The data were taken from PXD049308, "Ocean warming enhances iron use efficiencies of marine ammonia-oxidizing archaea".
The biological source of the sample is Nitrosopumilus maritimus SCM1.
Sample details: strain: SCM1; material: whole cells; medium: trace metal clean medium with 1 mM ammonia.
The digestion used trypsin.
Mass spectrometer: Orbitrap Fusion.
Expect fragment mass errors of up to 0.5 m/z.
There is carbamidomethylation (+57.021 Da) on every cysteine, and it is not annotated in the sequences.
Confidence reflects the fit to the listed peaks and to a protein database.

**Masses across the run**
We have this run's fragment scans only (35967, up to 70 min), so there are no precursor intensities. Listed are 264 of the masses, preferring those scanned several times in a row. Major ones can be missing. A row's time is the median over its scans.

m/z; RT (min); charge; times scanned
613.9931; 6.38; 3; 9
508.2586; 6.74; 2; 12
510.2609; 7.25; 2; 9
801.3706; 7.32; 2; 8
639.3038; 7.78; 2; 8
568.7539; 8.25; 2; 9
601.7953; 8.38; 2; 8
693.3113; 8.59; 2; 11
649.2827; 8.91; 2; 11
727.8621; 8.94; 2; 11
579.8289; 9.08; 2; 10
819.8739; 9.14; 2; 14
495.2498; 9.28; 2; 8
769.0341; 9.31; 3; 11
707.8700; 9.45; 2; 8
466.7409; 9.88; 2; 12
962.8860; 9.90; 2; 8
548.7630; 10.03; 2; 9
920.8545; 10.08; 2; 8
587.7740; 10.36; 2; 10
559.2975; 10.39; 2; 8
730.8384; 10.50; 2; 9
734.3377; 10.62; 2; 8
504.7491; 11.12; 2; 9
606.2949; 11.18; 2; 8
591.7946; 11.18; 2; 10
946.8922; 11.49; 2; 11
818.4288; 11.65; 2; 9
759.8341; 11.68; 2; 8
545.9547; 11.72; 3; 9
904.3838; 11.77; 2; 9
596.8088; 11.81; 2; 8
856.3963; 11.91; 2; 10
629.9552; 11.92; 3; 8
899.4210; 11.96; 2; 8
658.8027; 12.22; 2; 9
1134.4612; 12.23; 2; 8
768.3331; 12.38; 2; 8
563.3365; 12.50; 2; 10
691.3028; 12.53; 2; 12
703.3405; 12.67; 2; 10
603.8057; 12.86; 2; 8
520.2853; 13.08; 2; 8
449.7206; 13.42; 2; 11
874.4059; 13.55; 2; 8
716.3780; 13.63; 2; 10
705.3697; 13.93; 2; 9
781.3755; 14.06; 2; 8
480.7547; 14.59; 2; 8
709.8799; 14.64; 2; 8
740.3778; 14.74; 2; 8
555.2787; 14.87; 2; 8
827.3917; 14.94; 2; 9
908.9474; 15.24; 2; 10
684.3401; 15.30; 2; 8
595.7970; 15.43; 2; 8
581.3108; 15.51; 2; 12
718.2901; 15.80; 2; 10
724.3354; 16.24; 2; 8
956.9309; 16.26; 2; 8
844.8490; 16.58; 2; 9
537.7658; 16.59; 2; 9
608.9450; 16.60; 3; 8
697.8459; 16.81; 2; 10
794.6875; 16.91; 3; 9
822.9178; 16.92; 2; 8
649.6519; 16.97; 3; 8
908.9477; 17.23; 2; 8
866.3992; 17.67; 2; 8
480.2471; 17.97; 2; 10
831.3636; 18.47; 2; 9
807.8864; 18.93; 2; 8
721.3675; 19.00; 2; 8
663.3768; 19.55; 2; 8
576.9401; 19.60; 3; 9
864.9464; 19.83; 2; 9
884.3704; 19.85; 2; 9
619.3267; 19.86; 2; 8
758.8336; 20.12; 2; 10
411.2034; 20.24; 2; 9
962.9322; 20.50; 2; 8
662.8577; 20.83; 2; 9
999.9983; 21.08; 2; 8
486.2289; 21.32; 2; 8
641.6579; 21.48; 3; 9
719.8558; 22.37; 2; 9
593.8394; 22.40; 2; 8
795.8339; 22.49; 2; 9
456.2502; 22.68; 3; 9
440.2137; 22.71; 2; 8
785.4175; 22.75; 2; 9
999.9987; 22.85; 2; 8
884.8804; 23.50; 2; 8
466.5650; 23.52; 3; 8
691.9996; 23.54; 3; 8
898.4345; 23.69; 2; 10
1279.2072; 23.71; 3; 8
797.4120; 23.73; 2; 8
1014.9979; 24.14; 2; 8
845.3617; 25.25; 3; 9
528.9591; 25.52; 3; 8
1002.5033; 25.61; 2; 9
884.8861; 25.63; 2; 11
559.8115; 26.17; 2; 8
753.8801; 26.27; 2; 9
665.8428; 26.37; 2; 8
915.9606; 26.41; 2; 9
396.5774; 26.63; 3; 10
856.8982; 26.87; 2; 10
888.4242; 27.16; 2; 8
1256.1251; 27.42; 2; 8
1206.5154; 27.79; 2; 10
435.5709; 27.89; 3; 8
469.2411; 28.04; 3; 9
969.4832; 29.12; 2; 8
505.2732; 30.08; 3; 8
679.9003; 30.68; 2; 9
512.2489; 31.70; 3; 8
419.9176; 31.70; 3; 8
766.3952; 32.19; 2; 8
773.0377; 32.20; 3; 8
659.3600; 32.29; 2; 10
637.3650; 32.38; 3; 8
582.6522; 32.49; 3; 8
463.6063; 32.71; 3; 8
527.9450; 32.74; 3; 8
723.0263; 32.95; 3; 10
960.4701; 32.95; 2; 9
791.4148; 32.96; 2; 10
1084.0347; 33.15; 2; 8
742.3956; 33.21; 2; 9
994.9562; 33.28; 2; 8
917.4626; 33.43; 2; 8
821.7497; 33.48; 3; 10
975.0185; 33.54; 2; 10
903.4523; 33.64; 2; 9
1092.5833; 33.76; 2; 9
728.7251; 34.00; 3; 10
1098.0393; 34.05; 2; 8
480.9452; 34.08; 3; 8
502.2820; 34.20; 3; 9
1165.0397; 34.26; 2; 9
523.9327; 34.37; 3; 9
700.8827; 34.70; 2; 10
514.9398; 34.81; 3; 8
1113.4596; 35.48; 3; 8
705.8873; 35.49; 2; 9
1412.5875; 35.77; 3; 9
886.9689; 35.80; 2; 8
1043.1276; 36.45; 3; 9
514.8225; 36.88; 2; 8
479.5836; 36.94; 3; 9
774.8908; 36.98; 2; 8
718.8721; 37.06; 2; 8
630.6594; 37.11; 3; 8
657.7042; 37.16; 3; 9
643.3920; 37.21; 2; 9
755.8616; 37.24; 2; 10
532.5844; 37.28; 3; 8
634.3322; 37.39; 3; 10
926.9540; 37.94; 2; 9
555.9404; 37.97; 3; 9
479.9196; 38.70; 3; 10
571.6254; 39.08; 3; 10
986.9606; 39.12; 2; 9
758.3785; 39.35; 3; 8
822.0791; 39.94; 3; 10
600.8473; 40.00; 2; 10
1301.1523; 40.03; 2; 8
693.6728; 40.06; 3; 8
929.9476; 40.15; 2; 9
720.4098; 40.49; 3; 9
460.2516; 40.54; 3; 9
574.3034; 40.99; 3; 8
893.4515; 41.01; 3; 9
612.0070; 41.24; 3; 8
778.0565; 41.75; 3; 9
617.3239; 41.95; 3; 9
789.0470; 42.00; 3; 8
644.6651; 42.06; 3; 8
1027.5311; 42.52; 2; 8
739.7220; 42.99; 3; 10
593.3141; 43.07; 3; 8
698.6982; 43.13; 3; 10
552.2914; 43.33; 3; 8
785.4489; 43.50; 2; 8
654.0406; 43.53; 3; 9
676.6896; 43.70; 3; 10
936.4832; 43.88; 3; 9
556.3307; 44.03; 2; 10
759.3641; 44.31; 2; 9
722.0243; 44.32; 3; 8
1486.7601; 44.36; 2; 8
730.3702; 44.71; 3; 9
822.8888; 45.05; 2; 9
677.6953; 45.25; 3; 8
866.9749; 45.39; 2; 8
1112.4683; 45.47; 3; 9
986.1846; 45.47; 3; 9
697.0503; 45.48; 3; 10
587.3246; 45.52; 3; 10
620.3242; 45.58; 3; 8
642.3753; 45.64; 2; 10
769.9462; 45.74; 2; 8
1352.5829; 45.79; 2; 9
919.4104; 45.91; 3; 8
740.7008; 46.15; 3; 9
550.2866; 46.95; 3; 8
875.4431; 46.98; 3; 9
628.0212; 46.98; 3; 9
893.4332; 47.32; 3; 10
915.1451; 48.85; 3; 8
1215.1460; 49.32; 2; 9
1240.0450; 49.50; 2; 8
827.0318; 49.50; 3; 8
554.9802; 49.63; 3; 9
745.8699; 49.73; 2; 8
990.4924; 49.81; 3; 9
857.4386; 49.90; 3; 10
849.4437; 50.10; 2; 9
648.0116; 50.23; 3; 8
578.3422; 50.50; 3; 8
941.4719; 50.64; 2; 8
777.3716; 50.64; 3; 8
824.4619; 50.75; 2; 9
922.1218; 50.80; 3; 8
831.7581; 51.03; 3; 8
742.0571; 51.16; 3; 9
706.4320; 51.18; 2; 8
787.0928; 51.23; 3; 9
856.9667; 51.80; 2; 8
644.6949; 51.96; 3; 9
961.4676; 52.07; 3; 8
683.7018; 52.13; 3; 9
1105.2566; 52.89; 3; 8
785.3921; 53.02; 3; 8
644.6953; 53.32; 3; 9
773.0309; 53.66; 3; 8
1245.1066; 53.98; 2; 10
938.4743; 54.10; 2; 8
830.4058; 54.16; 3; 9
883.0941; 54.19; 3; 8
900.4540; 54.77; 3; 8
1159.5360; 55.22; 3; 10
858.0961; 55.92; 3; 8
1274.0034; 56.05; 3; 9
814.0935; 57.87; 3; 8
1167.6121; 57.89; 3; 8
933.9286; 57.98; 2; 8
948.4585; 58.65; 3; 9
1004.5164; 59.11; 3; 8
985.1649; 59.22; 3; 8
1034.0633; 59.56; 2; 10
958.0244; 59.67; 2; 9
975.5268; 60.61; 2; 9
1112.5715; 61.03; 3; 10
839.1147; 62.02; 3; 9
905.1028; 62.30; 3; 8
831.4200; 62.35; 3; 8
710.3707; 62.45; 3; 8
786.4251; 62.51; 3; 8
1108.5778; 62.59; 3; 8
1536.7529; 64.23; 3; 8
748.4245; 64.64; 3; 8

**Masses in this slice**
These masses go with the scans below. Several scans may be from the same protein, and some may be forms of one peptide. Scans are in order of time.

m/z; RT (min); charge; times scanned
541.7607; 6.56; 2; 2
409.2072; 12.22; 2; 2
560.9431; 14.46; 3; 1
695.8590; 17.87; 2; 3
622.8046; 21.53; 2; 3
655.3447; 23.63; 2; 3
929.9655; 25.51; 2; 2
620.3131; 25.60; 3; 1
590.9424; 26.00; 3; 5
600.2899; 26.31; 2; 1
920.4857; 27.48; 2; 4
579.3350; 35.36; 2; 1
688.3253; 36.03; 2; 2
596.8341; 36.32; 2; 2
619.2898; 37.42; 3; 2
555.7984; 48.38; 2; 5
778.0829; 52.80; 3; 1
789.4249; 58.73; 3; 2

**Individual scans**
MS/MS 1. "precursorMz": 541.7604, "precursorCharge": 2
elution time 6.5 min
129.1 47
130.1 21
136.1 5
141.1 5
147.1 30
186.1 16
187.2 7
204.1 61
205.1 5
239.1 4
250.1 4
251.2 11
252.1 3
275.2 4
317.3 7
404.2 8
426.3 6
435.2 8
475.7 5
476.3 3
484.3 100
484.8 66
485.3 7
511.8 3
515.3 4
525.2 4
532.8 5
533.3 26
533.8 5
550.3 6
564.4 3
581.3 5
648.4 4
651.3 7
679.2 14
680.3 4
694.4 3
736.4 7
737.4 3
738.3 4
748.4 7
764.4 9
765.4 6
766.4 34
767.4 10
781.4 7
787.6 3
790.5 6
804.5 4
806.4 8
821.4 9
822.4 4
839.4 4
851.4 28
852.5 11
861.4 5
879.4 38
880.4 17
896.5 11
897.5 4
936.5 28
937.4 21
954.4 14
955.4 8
What it could be:
1) DYRDESLGK (0.99)
From: DUF5343 domain-containing protein (Nmar_0614, A9A381)
Peak identities:
y1-H2O 129.1
immonium Y 136.1
y1 147.1
y2-H2O 186.1
y2 204.1
a2 251.2
y3 317.3
y4 404.2
b3 435.2
y8(2+) 484.3
y5-H2O 515.3
prec-H2O(2+) 532.8
y5 533.3
b4 550.3
y6 648.4
a5 651.3
b5 679.2
b5 isotope 680.3
a6 738.3
b6-H2O 748.4
b6 766.4
b6 isotope 767.4
y7 804.5
a7 851.4
b7-H2O 861.4
b7 879.4
b7 isotope 880.4
b8 936.5
b8 isotope 937.4

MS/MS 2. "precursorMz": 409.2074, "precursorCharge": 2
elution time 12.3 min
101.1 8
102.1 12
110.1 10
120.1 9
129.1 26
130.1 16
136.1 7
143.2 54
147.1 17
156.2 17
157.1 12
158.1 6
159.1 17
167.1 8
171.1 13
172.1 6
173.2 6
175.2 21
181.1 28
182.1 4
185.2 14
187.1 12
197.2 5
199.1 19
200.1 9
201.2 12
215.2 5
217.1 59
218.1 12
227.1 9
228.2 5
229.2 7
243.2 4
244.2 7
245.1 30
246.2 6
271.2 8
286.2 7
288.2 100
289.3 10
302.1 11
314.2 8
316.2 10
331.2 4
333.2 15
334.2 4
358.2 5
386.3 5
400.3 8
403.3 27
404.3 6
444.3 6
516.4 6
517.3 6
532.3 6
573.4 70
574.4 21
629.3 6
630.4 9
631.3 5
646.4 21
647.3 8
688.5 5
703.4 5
What it could be:
1) DEGIDIR (0.99)
From: Oligoendopeptidase, pepF/M3 family (Nmar_1177, A9A5R8)
Peak identities:
y1 175.2
a2 217.1
b2-H2O 227.1
b2 245.1
y2-NH3 271.2
y2 288.2
b3 302.1
y3-NH3 386.3
prec-H2O(2+) 400.3
y3 403.3
y3 isotope 404.3
y4 516.4
y5 573.4
y5 isotope 574.4

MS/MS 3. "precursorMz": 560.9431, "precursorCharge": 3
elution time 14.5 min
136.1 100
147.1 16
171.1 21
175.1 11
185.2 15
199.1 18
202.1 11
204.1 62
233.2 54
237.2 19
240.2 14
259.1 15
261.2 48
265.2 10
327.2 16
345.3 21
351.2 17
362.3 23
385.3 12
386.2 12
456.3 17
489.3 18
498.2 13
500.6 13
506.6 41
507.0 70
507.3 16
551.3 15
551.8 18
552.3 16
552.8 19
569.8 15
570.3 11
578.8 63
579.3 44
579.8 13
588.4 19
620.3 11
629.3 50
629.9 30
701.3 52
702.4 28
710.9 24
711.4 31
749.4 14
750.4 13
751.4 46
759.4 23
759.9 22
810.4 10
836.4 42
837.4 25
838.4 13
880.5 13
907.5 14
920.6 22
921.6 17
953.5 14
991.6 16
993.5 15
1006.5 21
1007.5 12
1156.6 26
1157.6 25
What it could be:
1) YPYTPTEKPDGLDGK (0.99)
From: TPR repeat-containing protein (Nmar_0986, A9A3F0)
Peak identities:
immonium Y 136.1
y1 147.1
y2 204.1
a2 233.2
b2 261.2
y7(2+) 351.2
y5 489.3
y14(3+) 507.0
y11(2+) 578.8
y12(2+) 629.3
y7 701.3
y7 isotope 702.4
y13(2+) 710.9
y11 1156.6

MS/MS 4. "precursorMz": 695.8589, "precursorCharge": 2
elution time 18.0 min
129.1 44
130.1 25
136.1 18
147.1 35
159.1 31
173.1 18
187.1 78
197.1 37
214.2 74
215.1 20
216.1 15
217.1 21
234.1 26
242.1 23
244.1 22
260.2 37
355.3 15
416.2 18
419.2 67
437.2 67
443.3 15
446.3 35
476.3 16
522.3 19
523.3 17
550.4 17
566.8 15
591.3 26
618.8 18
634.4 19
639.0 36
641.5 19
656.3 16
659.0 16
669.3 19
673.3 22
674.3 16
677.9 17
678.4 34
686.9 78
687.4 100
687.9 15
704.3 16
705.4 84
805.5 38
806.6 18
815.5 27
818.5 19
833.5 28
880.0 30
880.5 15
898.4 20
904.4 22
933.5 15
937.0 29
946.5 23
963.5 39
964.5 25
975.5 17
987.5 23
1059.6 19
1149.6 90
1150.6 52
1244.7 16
What it could be:
1) QIGEGTTIDEISK (0.98)
From: Oligoendopeptidase, pepF/M3 family (Nmar_1177, A9A5R8)
Peak identities:
y1-H2O 129.1
y1 147.1
a2 214.2
y2-NH3 217.1
y2 234.1
b2 242.1
y4 476.3
y5 591.3
b7-H2O 669.3
prec-H2O(2+) 686.9
y6 704.3
y7 805.5
y7 isotope 806.6
b9-NH3 898.4
y9 963.5
y9 isotope 964.5
y11 1149.6
y11 isotope 1150.6
b12 or y12-H2O 1244.7

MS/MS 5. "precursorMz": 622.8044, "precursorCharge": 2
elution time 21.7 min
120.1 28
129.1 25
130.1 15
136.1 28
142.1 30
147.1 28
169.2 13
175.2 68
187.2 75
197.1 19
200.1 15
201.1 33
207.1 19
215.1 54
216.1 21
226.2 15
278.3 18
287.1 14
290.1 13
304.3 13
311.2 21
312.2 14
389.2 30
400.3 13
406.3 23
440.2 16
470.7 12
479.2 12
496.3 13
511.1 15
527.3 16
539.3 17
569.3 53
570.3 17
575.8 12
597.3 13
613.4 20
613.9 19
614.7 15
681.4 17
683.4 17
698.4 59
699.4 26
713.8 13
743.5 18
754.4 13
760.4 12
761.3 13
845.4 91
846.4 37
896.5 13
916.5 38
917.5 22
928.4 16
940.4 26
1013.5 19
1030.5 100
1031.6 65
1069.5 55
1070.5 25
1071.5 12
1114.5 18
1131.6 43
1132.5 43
What it could be:
1) ITNAFEYQMK (0.99)
From: Oligoendopeptidase, pepF/M3 family (Nmar_1177, A9A5R8)
Peak identities:
immonium F 120.1
y1-H2O 129.1
immonium Y 136.1
y1 147.1
a2 187.2
b2-H2O 197.1
b2 215.1
y2 278.3
b3-H2O 311.2
b4 400.3
y3 406.3
y4 569.3
y4 isotope 570.3
prec-H2O(2+) 613.9
y5-NH3 681.4
y5 698.4
y5 isotope 699.4
y6 845.4
y6 isotope 846.4
y7 916.5
y7 isotope 917.5
y8-NH3 1013.5
y8 1030.5
y8 isotope 1031.6
y9-NH3 1114.5
y9 1131.6

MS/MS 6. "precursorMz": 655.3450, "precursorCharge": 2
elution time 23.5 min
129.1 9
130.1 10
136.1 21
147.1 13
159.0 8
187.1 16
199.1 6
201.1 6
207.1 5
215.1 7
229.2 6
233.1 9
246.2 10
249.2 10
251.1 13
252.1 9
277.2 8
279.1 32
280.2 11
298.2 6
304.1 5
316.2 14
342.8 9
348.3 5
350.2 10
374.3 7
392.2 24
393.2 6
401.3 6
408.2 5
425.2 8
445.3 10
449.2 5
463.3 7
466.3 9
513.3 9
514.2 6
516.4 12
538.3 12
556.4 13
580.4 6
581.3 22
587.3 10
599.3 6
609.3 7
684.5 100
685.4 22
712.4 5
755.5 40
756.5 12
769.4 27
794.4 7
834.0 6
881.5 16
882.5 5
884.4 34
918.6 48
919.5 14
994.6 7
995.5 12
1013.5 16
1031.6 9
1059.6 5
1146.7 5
What it could be:
1) YDIYAPAAANIK (0.99)
From: Oligoendopeptidase, pepF/M3 family (Nmar_1177, A9A5R8)
Peak identities:
y1-H2O 129.1
y1-NH3 130.1
y1 147.1
a2 251.1
b2 279.1
y7(2+) 342.8
b3 392.2
b3 isotope 393.2
y4 445.3
y5 516.4
y6 587.3
b5-NH3 609.3
y7 684.5
y7 isotope 685.4
y8 755.5
y8 isotope 756.5
b7 794.4
y9 918.6
y9 isotope 919.5
y10 1031.6

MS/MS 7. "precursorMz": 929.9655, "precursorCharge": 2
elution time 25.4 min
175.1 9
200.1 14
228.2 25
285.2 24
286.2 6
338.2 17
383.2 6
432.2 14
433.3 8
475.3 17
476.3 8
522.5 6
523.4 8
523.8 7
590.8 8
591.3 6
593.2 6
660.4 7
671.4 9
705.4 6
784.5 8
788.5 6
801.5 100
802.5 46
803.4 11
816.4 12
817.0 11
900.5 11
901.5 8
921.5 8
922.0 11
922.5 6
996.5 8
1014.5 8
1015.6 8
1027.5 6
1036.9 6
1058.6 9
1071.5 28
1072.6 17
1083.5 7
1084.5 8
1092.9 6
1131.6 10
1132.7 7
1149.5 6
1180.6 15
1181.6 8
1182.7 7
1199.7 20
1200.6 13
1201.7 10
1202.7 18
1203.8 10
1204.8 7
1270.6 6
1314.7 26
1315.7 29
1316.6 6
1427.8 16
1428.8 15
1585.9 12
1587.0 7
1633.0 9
What it could be:
1) NLGFLDQGNVPTQHYR (0.99)
From: DUF5343 domain-containing protein (Nmar_0614, A9A381)
Peak identities:
y1 175.1
a2 200.1
b2 228.2
b3 285.2
y2 338.2
b4 432.2
y3 475.3
y10-H2O(2+) 591.3
b6 660.4
y12-H2O(2+) 705.4
y6-NH3 784.5
b7 788.5
y6 801.5
y6 isotope 802.5
y14(2+) 816.4
y7 900.5
y7 isotope 901.5
y8-H2O 996.5
y8 1014.5
b10 1058.6
y9 1071.5
y9 isotope 1072.6
y10 1199.7
y10 isotope 1200.6
y11 1314.7
y12 1427.8
y12 isotope 1428.8

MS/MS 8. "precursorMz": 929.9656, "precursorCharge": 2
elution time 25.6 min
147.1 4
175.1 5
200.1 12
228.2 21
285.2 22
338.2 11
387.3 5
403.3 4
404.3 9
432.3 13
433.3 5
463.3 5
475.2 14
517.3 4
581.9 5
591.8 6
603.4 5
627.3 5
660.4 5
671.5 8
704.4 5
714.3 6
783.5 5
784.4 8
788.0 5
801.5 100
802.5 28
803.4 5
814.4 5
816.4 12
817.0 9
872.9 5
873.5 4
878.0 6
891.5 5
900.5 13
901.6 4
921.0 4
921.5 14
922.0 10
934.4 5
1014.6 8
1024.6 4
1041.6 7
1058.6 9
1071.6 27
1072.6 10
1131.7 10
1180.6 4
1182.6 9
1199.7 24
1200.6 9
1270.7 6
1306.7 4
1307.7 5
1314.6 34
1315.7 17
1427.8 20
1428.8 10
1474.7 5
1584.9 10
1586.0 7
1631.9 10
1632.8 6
Same precursor as scan 7 and at about the same time. The peaks in common include scan 7's y6, y7, y8, y9, y10, y11, y12 and y14(2+).
What it could be:
1) NLGFLDQGNVPTQHYR (0.99)
From: DUF5343 domain-containing protein (Nmar_0614, A9A381)
Peak identities:
y1 175.1
a2 200.1
b2 228.2
b3 285.2
y2 338.2
a4 404.3
b4 432.3
y3 475.2
a5 517.3
y4 603.4
b6 660.4
y5 704.4
y12(2+) 714.3
y6-H2O 783.5
y6-NH3 784.4
y13(2+) 788.0
y6 801.5
y6 isotope 802.5
y14(2+) 816.4
y15(2+) 872.9
y7 900.5
y7 isotope 901.6
prec-H2O(2+) 921.0
y8 1014.6
b10-NH3 1041.6
b10 1058.6
y9 1071.6
y9 isotope 1072.6
y10-NH3 1182.6
y10 1199.7
y10 isotope 1200.6
y11 1314.6
y11 isotope 1315.7
y12 1427.8
y12 isotope 1428.8
y14 1631.9
y14 isotope 1632.8

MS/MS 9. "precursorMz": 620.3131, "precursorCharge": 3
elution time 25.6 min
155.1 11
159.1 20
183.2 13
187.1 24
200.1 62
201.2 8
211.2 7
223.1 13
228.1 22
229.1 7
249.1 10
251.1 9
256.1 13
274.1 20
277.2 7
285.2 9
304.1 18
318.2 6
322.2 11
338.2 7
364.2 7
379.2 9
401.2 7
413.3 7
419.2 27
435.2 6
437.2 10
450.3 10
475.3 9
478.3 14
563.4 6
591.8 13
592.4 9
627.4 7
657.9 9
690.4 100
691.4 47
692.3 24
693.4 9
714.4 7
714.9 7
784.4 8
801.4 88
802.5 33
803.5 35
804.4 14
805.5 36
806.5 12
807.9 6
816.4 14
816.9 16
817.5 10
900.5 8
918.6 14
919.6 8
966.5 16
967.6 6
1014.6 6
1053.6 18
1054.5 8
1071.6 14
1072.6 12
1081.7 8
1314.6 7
The same neutral mass as scan 8, at another charge and at about the same time. Recurring here: scan 8's y3, y6, y7, y8, y9, y11, y12(2+) and y14(2+).
What it could be:
1) NLGFLDQGNVPTQHYR (0.99)
From: DUF5343 domain-containing protein (Nmar_0614, A9A381)
Peak identities:
a2 200.1
b2-NH3 211.2
b2 228.1
b3 285.2
y2 338.2
y6(2+) 401.2
y3 475.3
y11(2+) 657.9
y12(2+) 714.4
y6-NH3 784.4
y6 801.4
y6 isotope 802.5
y14(2+) 816.4
y7 900.5
y8 1014.6
y9-H2O 1053.6
y9-H2O isotope 1054.5
y9 1071.6
y11 1314.6

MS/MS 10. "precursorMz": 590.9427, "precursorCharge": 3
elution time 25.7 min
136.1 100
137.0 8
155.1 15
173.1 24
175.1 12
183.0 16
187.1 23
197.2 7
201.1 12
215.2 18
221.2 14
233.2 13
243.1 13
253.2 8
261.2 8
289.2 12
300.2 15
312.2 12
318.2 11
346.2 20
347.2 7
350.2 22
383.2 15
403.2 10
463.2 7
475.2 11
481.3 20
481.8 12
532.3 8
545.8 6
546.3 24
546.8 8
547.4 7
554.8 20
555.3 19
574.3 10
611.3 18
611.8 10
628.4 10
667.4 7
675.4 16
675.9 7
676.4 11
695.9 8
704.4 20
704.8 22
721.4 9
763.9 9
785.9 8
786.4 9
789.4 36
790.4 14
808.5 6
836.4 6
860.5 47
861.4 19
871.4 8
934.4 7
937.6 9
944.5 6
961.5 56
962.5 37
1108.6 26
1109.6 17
What it could be:
1) EAYGELFTANEYAHR (0.99)
From: DUF5343 domain-containing protein (Nmar_0614, A9A381)
Peak identities:
immonium Y 136.1
a2 173.1
y1 175.1
b2 201.1
y2 312.2
b3-H2O 346.2
y3 383.2
b4-H2O 403.2
y8(2+) 481.3
b5-H2O 532.3
y9-H2O(2+) 545.8
y4 546.3
y9(2+) 554.8
y10(2+) 611.3
y5 675.4
y11(2+) 675.9
y12(2+) 704.4
b13-H2O(2+) 721.4
y13(2+) 785.9
y6 789.4
y6 isotope 790.4
y7 860.5
y7 isotope 861.4
y8-NH3 944.5
y8 961.5
y8 isotope 962.5
y9 1108.6
y9 isotope 1109.6

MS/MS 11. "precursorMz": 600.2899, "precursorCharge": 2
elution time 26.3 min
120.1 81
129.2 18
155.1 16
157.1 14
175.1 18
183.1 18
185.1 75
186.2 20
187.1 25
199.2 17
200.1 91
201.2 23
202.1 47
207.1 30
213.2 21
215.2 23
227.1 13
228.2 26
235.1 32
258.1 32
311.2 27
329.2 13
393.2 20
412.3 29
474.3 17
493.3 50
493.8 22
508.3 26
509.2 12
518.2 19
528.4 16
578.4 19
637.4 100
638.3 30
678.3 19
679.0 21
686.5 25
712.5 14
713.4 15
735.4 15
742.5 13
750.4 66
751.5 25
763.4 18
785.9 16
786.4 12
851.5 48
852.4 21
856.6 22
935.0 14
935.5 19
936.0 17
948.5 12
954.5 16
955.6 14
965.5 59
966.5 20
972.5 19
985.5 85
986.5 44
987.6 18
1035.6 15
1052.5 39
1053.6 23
What it could be:
1) FSNTLEDFAR (0.99)
From: Oligoendopeptidase, pepF/M3 family (Nmar_1177, A9A5R8)
Peak identities:
y1-H2O 157.1
y1 175.1
a2 207.1
y2-H2O 228.2
b2 235.1
y3 393.2
y4 508.3
y5 637.4
y5 isotope 638.3
y6 750.4
y6 isotope 751.5
y7 851.5
y7 isotope 852.4
y8-NH3 948.5
b8 954.5
y8 965.5
y8 isotope 966.5
y9 1052.5
y9 isotope 1053.6

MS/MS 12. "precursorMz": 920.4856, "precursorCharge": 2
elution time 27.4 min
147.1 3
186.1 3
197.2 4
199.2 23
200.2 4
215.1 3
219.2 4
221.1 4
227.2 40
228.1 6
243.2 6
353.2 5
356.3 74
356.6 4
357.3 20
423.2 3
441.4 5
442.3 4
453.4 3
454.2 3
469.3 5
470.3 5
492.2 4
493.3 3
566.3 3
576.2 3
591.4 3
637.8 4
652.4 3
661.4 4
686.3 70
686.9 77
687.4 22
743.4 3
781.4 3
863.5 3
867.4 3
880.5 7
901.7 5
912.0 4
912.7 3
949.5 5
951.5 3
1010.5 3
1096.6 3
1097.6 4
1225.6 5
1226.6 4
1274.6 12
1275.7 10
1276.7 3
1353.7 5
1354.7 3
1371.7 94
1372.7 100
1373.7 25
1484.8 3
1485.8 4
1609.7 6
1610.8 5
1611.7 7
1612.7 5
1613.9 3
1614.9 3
What it could be:
1) IIEIPPVETQEVSEEK (0.99)
From: TPR repeat-containing protein (Nmar_0986, A9A3F0)
Peak identities:
y1 147.1
a2 199.2
b2 227.2
b3 356.3
a4 441.4
b4 469.3
y4 492.2
b5 566.3
y5 591.4
y11(2+) 637.8
y12(2+) 686.3
a8 863.5
y8 949.5
y11 1274.6
y11 isotope 1275.7
y12-H2O 1353.7
y12 1371.7
y12 isotope 1372.7
y13 1484.8

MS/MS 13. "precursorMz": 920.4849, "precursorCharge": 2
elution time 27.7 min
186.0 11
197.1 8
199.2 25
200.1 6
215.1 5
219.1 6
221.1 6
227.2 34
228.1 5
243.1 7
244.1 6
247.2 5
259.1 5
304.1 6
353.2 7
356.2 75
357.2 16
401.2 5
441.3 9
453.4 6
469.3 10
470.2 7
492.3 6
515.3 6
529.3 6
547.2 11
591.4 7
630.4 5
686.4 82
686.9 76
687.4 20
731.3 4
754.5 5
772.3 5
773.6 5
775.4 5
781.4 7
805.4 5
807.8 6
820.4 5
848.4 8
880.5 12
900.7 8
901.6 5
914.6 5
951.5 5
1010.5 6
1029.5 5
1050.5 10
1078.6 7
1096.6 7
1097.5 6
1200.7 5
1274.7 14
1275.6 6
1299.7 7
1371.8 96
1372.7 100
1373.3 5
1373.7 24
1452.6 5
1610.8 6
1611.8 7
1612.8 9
Same precursor as scan 12 and at about the same time. Recurring here: that scan's b2, b3, b4, y4, y5, y11, y12 and y12(2+).
What it could be:
1) IIEIPPVETQEVSEEK (0.99)
From: TPR repeat-containing protein (Nmar_0986, A9A3F0)
Peak identities:
a2 199.2
b2 227.2
y2-NH3 259.1
b3 356.2
b3 isotope 357.2
a4 441.3
b4 469.3
y4 492.3
y5 591.4
y12(2+) 686.4
y7 848.4
y9 1078.6
y11 1274.7
y11 isotope 1275.6
y12 1371.8
y12 isotope 1372.7

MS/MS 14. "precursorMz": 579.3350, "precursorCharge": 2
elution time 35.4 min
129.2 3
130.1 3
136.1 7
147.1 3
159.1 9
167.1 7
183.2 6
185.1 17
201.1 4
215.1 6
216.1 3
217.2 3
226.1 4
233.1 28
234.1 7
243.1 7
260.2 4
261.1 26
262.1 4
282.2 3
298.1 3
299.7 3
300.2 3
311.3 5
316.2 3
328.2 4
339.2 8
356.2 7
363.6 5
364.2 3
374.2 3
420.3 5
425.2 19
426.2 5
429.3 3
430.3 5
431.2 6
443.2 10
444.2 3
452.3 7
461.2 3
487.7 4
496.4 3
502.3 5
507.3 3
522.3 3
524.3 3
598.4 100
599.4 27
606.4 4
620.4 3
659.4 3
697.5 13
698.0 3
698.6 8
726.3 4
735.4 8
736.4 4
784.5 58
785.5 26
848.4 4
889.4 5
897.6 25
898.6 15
What it could be:
1) EMISVPAGLLK (0.99)
From: SNARE associated Golgi protein (Nmar_0234, A9A302)
Peak identities:
y1-H2O 129.2
y1 147.1
a2 233.1
y2 260.2
b2 261.1
b3 374.2
y4 430.3
b4-H2O 443.2
b4-H2O isotope 444.2
b4 461.2
y6 598.4
y6 isotope 599.4
y7 697.5
y8 784.5
y9 897.6

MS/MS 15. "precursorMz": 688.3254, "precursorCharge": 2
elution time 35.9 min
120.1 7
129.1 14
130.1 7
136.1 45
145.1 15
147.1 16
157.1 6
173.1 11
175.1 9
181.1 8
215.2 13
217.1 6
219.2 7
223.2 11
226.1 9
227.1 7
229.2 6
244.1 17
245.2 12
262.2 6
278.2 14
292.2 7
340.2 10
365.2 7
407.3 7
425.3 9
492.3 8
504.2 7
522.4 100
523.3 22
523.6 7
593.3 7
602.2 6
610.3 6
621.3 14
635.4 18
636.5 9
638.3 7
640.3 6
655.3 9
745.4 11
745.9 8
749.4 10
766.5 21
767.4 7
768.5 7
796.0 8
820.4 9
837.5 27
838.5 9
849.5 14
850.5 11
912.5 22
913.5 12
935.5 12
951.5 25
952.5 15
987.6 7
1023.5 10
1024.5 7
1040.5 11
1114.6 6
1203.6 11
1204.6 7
What it could be:
1) SSSYNAMIPFMK (0.99)
From: DUF5343 domain-containing protein (Nmar_0614, A9A381)
Peak identities:
immonium F 120.1
y1-H2O 129.1
immonium Y 136.1
y1 or a2 147.1
b2-H2O 157.1
b2 175.1
b3-H2O 244.1
b3 262.2
y2 278.2
b4 or y3 425.3
y4-H2O 504.2
y4 522.4
y4 isotope 523.3
b6-NH3 593.3
b6 610.3
y5 635.4
y5 isotope 636.5
y6 766.5
y6 isotope 767.4
y7-NH3 820.4
y7 837.5
y7 isotope 838.5
y8 or b9 951.5
y9 1114.6

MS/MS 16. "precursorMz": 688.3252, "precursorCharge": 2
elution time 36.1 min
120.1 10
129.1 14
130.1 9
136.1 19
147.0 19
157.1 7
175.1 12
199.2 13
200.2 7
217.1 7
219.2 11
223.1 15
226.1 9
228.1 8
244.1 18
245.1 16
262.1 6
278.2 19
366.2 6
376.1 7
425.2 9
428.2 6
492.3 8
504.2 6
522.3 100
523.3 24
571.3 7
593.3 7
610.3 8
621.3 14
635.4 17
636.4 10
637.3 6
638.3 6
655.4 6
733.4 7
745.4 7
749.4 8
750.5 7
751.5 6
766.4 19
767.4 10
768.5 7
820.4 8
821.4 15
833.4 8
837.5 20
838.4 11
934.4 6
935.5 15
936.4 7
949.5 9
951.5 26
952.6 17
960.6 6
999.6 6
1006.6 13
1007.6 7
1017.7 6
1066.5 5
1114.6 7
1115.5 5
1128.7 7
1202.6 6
Same precursor as scan 15 and at about the same time. Recurring here: scan 15's b3, b6, y2, y4, y5, y6, y7 and y9.
What it could be:
1) SSSYNAMIPFMK (0.99)
From: DUF5343 domain-containing protein (Nmar_0614, A9A381)
Peak identities:
immonium F 120.1
y1-H2O 129.1
immonium Y 136.1
a2 or y1 147.0
b2-H2O 157.1
b2 175.1
b3-H2O 244.1
b3 262.1
y2 278.2
b4 or y3 425.2
y4-H2O 504.2
y4 522.3
y4 isotope 523.3
b6-NH3 593.3
b6 610.3
y5 635.4
y6-NH3 749.4
y6 766.4
y6 isotope 767.4
y7-NH3 820.4
y7 837.5
y7 isotope 838.4
y8 or b9 951.5
y9 1114.6
y9 isotope 1115.5

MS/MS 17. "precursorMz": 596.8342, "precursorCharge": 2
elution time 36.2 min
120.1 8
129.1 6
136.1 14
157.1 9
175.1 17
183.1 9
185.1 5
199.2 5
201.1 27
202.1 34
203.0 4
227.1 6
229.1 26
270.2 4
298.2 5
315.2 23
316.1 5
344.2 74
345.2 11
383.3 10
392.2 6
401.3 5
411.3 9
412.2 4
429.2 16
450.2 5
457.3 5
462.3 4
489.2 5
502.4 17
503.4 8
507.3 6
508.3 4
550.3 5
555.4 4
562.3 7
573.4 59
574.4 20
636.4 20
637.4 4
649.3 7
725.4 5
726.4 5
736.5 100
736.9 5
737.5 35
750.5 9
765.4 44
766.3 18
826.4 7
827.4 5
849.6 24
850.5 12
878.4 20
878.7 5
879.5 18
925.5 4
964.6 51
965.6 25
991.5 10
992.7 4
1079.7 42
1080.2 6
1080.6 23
What it could be:
1) IDDLYATILR (0.99)
From: Oligoendopeptidase, pepF/M3 family (Nmar_1177, A9A5R8)
Peak identities:
immonium Y 136.1
y1-H2O 157.1
y1 175.1
a2 201.1
b2 229.1
y2-H2O 270.2
b3 344.2
y3-H2O 383.3
y3 401.3
a4 429.2
b4 457.3
y4 502.4
y4 isotope 503.4
y5-H2O 555.4
y5 573.4
y5 isotope 574.4
y6 736.5
y7 849.6
y7 isotope 850.5
y8 964.6
y8 isotope 965.6
y9 1079.7

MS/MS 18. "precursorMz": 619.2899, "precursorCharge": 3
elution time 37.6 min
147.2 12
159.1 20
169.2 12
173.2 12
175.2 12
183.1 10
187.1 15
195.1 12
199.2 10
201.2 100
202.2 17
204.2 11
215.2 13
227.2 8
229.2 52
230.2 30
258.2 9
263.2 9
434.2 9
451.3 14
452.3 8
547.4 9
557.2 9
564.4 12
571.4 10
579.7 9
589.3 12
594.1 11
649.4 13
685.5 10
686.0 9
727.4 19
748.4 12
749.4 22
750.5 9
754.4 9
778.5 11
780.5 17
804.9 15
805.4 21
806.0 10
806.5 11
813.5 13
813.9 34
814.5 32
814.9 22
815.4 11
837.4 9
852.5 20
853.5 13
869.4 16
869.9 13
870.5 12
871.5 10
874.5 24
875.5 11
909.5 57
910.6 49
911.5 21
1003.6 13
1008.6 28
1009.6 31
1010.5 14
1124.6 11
What it could be:
1) TQEELDHEFYLFER (0.99)
From: TPR repeat-containing protein (Nmar_0986, A9A3F0)
Peak identities:
y1 175.2
y3 451.3
y4 564.4
y5 727.4
y11(2+) 749.4
y12(2+) 813.9
y6 874.5
y6 isotope 875.5
y7 1003.6

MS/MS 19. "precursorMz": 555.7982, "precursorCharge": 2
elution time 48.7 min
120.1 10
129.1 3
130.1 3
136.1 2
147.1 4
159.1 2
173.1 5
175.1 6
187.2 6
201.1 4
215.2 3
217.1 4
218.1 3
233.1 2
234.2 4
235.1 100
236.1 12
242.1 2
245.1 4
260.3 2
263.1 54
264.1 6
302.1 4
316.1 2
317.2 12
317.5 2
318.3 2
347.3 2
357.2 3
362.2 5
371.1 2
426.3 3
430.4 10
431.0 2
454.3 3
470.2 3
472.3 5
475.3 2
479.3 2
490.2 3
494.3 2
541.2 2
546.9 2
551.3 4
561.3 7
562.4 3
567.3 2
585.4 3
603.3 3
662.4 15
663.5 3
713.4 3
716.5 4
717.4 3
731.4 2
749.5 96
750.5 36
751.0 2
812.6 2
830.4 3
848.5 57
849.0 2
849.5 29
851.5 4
What it could be:
1) DFVSTMLGLK (0.99)
From: DUF5343 domain-containing protein (Nmar_0614, A9A381)
Peak identities:
immonium F 120.1
y1-H2O 129.1
y1 147.1
a2 235.1
b2-H2O 245.1
y2 260.3
b2 263.1
y3 317.2
b3 362.2
y4 430.4
y5 561.3
y5 isotope 562.4
y6 662.4
y6 isotope 663.5
y7-H2O 731.4
y7 749.5
y7 isotope 750.5
y8 848.5
b8 851.5

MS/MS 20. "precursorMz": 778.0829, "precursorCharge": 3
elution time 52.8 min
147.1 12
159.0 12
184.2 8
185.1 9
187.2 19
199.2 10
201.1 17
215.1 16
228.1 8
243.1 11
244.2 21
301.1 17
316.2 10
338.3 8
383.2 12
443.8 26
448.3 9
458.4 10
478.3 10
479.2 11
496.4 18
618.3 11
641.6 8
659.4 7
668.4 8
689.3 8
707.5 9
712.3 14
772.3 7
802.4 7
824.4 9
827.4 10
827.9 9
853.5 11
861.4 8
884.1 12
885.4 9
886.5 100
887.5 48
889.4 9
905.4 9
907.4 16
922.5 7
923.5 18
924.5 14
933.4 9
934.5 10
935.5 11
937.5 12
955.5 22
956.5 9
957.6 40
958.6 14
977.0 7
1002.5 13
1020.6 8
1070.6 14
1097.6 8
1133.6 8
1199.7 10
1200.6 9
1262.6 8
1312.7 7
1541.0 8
What it could be:
1) EAISIYDDILEIAPNNISTLK (0.99)
From: TPR repeat-containing protein (Nmar_0986, A9A3F0)
Peak identities:
y1 147.1
b2-NH3 184.2
b2 201.1
y2-NH3 243.1
y6(2+) 338.3
b4-H2O 383.2
y8(2+) 443.8
y4 448.3
y9(2+) 479.2
b5-H2O 496.4
b6-H2O 659.4
y8 886.5
y8 isotope 887.5
b8-H2O 889.4
b8 907.4
y9 957.6
y9 isotope 958.6
b9-H2O 1002.5
b9 1020.6
y10 1070.6
b10 1133.6
y11 1199.7
y11 isotope 1200.6
b11 1262.6
y12 1312.7
y14 1541.0

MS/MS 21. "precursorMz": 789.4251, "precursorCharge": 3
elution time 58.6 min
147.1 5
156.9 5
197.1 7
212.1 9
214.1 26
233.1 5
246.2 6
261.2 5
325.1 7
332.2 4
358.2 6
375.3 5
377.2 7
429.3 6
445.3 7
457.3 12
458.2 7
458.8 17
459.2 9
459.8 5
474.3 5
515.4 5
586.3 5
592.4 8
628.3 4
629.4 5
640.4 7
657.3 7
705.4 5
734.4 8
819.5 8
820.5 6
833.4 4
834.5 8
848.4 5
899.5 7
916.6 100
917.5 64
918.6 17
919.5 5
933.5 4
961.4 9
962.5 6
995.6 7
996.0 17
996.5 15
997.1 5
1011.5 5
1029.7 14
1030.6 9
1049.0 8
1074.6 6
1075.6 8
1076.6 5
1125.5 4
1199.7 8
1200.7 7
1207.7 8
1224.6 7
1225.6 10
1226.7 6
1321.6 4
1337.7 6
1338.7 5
What it could be:
1) VNYPPYVNGYGLLPNLFNAIK (0.99)
From: DUF5343 domain-containing protein (Nmar_0614, A9A381)
Peak identities:
y1 147.1
b2-NH3 197.1
b2 214.1
b3 377.2
y4 445.3
b4-NH3 457.3
y8(2+) 458.8
b4 474.3
y9(2+) 515.4
y5 592.4
y6 705.4
b6 734.4
y7 819.5
b7 833.4
y8-NH3 899.5
y8 916.6
y8 isotope 917.5
b17(2+) 961.4
y18(2+) 996.0
y9 1029.7
y9 isotope 1030.6
y11 1199.7
y11 isotope 1200.7
b11 1224.6
b12 1337.7
b12 isotope 1338.7

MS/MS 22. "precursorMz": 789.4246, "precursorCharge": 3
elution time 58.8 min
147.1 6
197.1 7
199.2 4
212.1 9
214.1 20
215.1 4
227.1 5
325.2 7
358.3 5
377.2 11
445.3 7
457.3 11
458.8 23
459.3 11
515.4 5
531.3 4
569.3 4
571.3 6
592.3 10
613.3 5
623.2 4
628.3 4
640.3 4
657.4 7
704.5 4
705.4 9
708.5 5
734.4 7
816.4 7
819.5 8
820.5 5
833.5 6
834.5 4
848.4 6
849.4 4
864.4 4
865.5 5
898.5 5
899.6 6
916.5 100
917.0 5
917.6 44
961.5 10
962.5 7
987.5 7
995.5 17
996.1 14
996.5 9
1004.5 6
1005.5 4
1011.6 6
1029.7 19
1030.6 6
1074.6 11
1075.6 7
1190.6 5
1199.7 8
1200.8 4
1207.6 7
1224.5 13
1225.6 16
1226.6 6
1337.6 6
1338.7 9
The same precursor as scan 21 and at about the same time. Recurring here: scan 21's y5, y6, y7, y8, y8(2+), y9, y9(2+) and y11.
What it could be:
1) VNYPPYVNGYGLLPNLFNAIK (0.99)
From: DUF5343 domain-containing protein (Nmar_0614, A9A381)
Peak identities:
y1 147.1
b2-NH3 197.1
b2 214.1
b3 377.2
y4 445.3
b4-NH3 457.3
y8(2+) 458.8
y9(2+) 515.4
b5 571.3
y5 592.3
y6 705.4
b6 734.4
b7-NH3 816.4
y7 819.5
y7 isotope 820.5
b7 833.5
y8-NH3 899.6
y8 916.5
b17(2+) 961.5
y18(2+) 995.5
b9 1004.5
b9 isotope 1005.5
y9-H2O 1011.6
y9 1029.7
y9 isotope 1030.6
y11 1199.7
y11 isotope 1200.8
b11-NH3 1207.6
b11 1224.5
b12 1337.6

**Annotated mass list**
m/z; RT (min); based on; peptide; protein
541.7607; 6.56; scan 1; DYRDESLGK; DUF5343 domain-containing protein (A9A381)
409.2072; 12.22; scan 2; DEGIDIR; Oligoendopeptidase, pepF/M3 family (A9A5R8)
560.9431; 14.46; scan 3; YPYTPTEKPDGLDGK; TPR repeat-containing protein (A9A3F0)
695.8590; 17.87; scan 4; QIGEGTTIDEISK; Oligoendopeptidase, pepF/M3 family (A9A5R8)
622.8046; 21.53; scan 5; ITNAFEYQMK; Oligoendopeptidase, pepF/M3 family (A9A5R8)
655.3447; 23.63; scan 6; YDIYAPAAANIK; Oligoendopeptidase, pepF/M3 family (A9A5R8)
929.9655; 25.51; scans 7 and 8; NLGFLDQGNVPTQHYR; DUF5343 domain-containing protein (A9A381)
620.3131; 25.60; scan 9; NLGFLDQGNVPTQHYR; DUF5343 domain-containing protein (A9A381)
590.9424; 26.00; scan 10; EAYGELFTANEYAHR; DUF5343 domain-containing protein (A9A381)
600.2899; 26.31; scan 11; FSNTLEDFAR; Oligoendopeptidase, pepF/M3 family (A9A5R8)
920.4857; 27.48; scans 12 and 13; IIEIPPVETQEVSEEK; TPR repeat-containing protein (A9A3F0)
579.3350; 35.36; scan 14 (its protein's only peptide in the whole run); EMISVPAGLLK; SNARE associated Golgi protein (A9A302) (rests on one peptide)
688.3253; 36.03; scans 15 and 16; SSSYNAMIPFMK; DUF5343 domain-containing protein (A9A381)
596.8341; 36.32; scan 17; IDDLYATILR; Oligoendopeptidase, pepF/M3 family (A9A5R8)
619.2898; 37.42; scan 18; TQEELDHEFYLFER; TPR repeat-containing protein (A9A3F0)
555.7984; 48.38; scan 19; DFVSTMLGLK; DUF5343 domain-containing protein (A9A381)
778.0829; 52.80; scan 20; EAISIYDDILEIAPNNISTLK; TPR repeat-containing protein (A9A3F0)
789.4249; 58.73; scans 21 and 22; VNYPPYVNGYGLLPNLFNAIK; DUF5343 domain-containing protein (A9A381)

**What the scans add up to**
- Scans 1, 7, 8, 9, 10, 15, 16, 19, 21 and 22: 6 peptides of DUF5343 domain-containing protein (Nmar_0614, A9A381). These scans cover residues 2-22, 33-79 and 88-102 of its 203 residues.
- Scans 2, 4, 5, 6, 11 and 17: 6 peptides of Oligoendopeptidase, pepF/M3 family (Nmar_1177, A9A5R8). These scans cover residues 172-181, 237-243, 296-307, 327-336, 443-452 and 466-478 of its 590 residues.
- Scans 3, 12, 13, 18 and 20: 4 peptides of TPR repeat-containing protein (Nmar_0986, A9A3F0). These scans cover residues 52-72, 152-166, 204-219 and 265-278 of its 479 residues.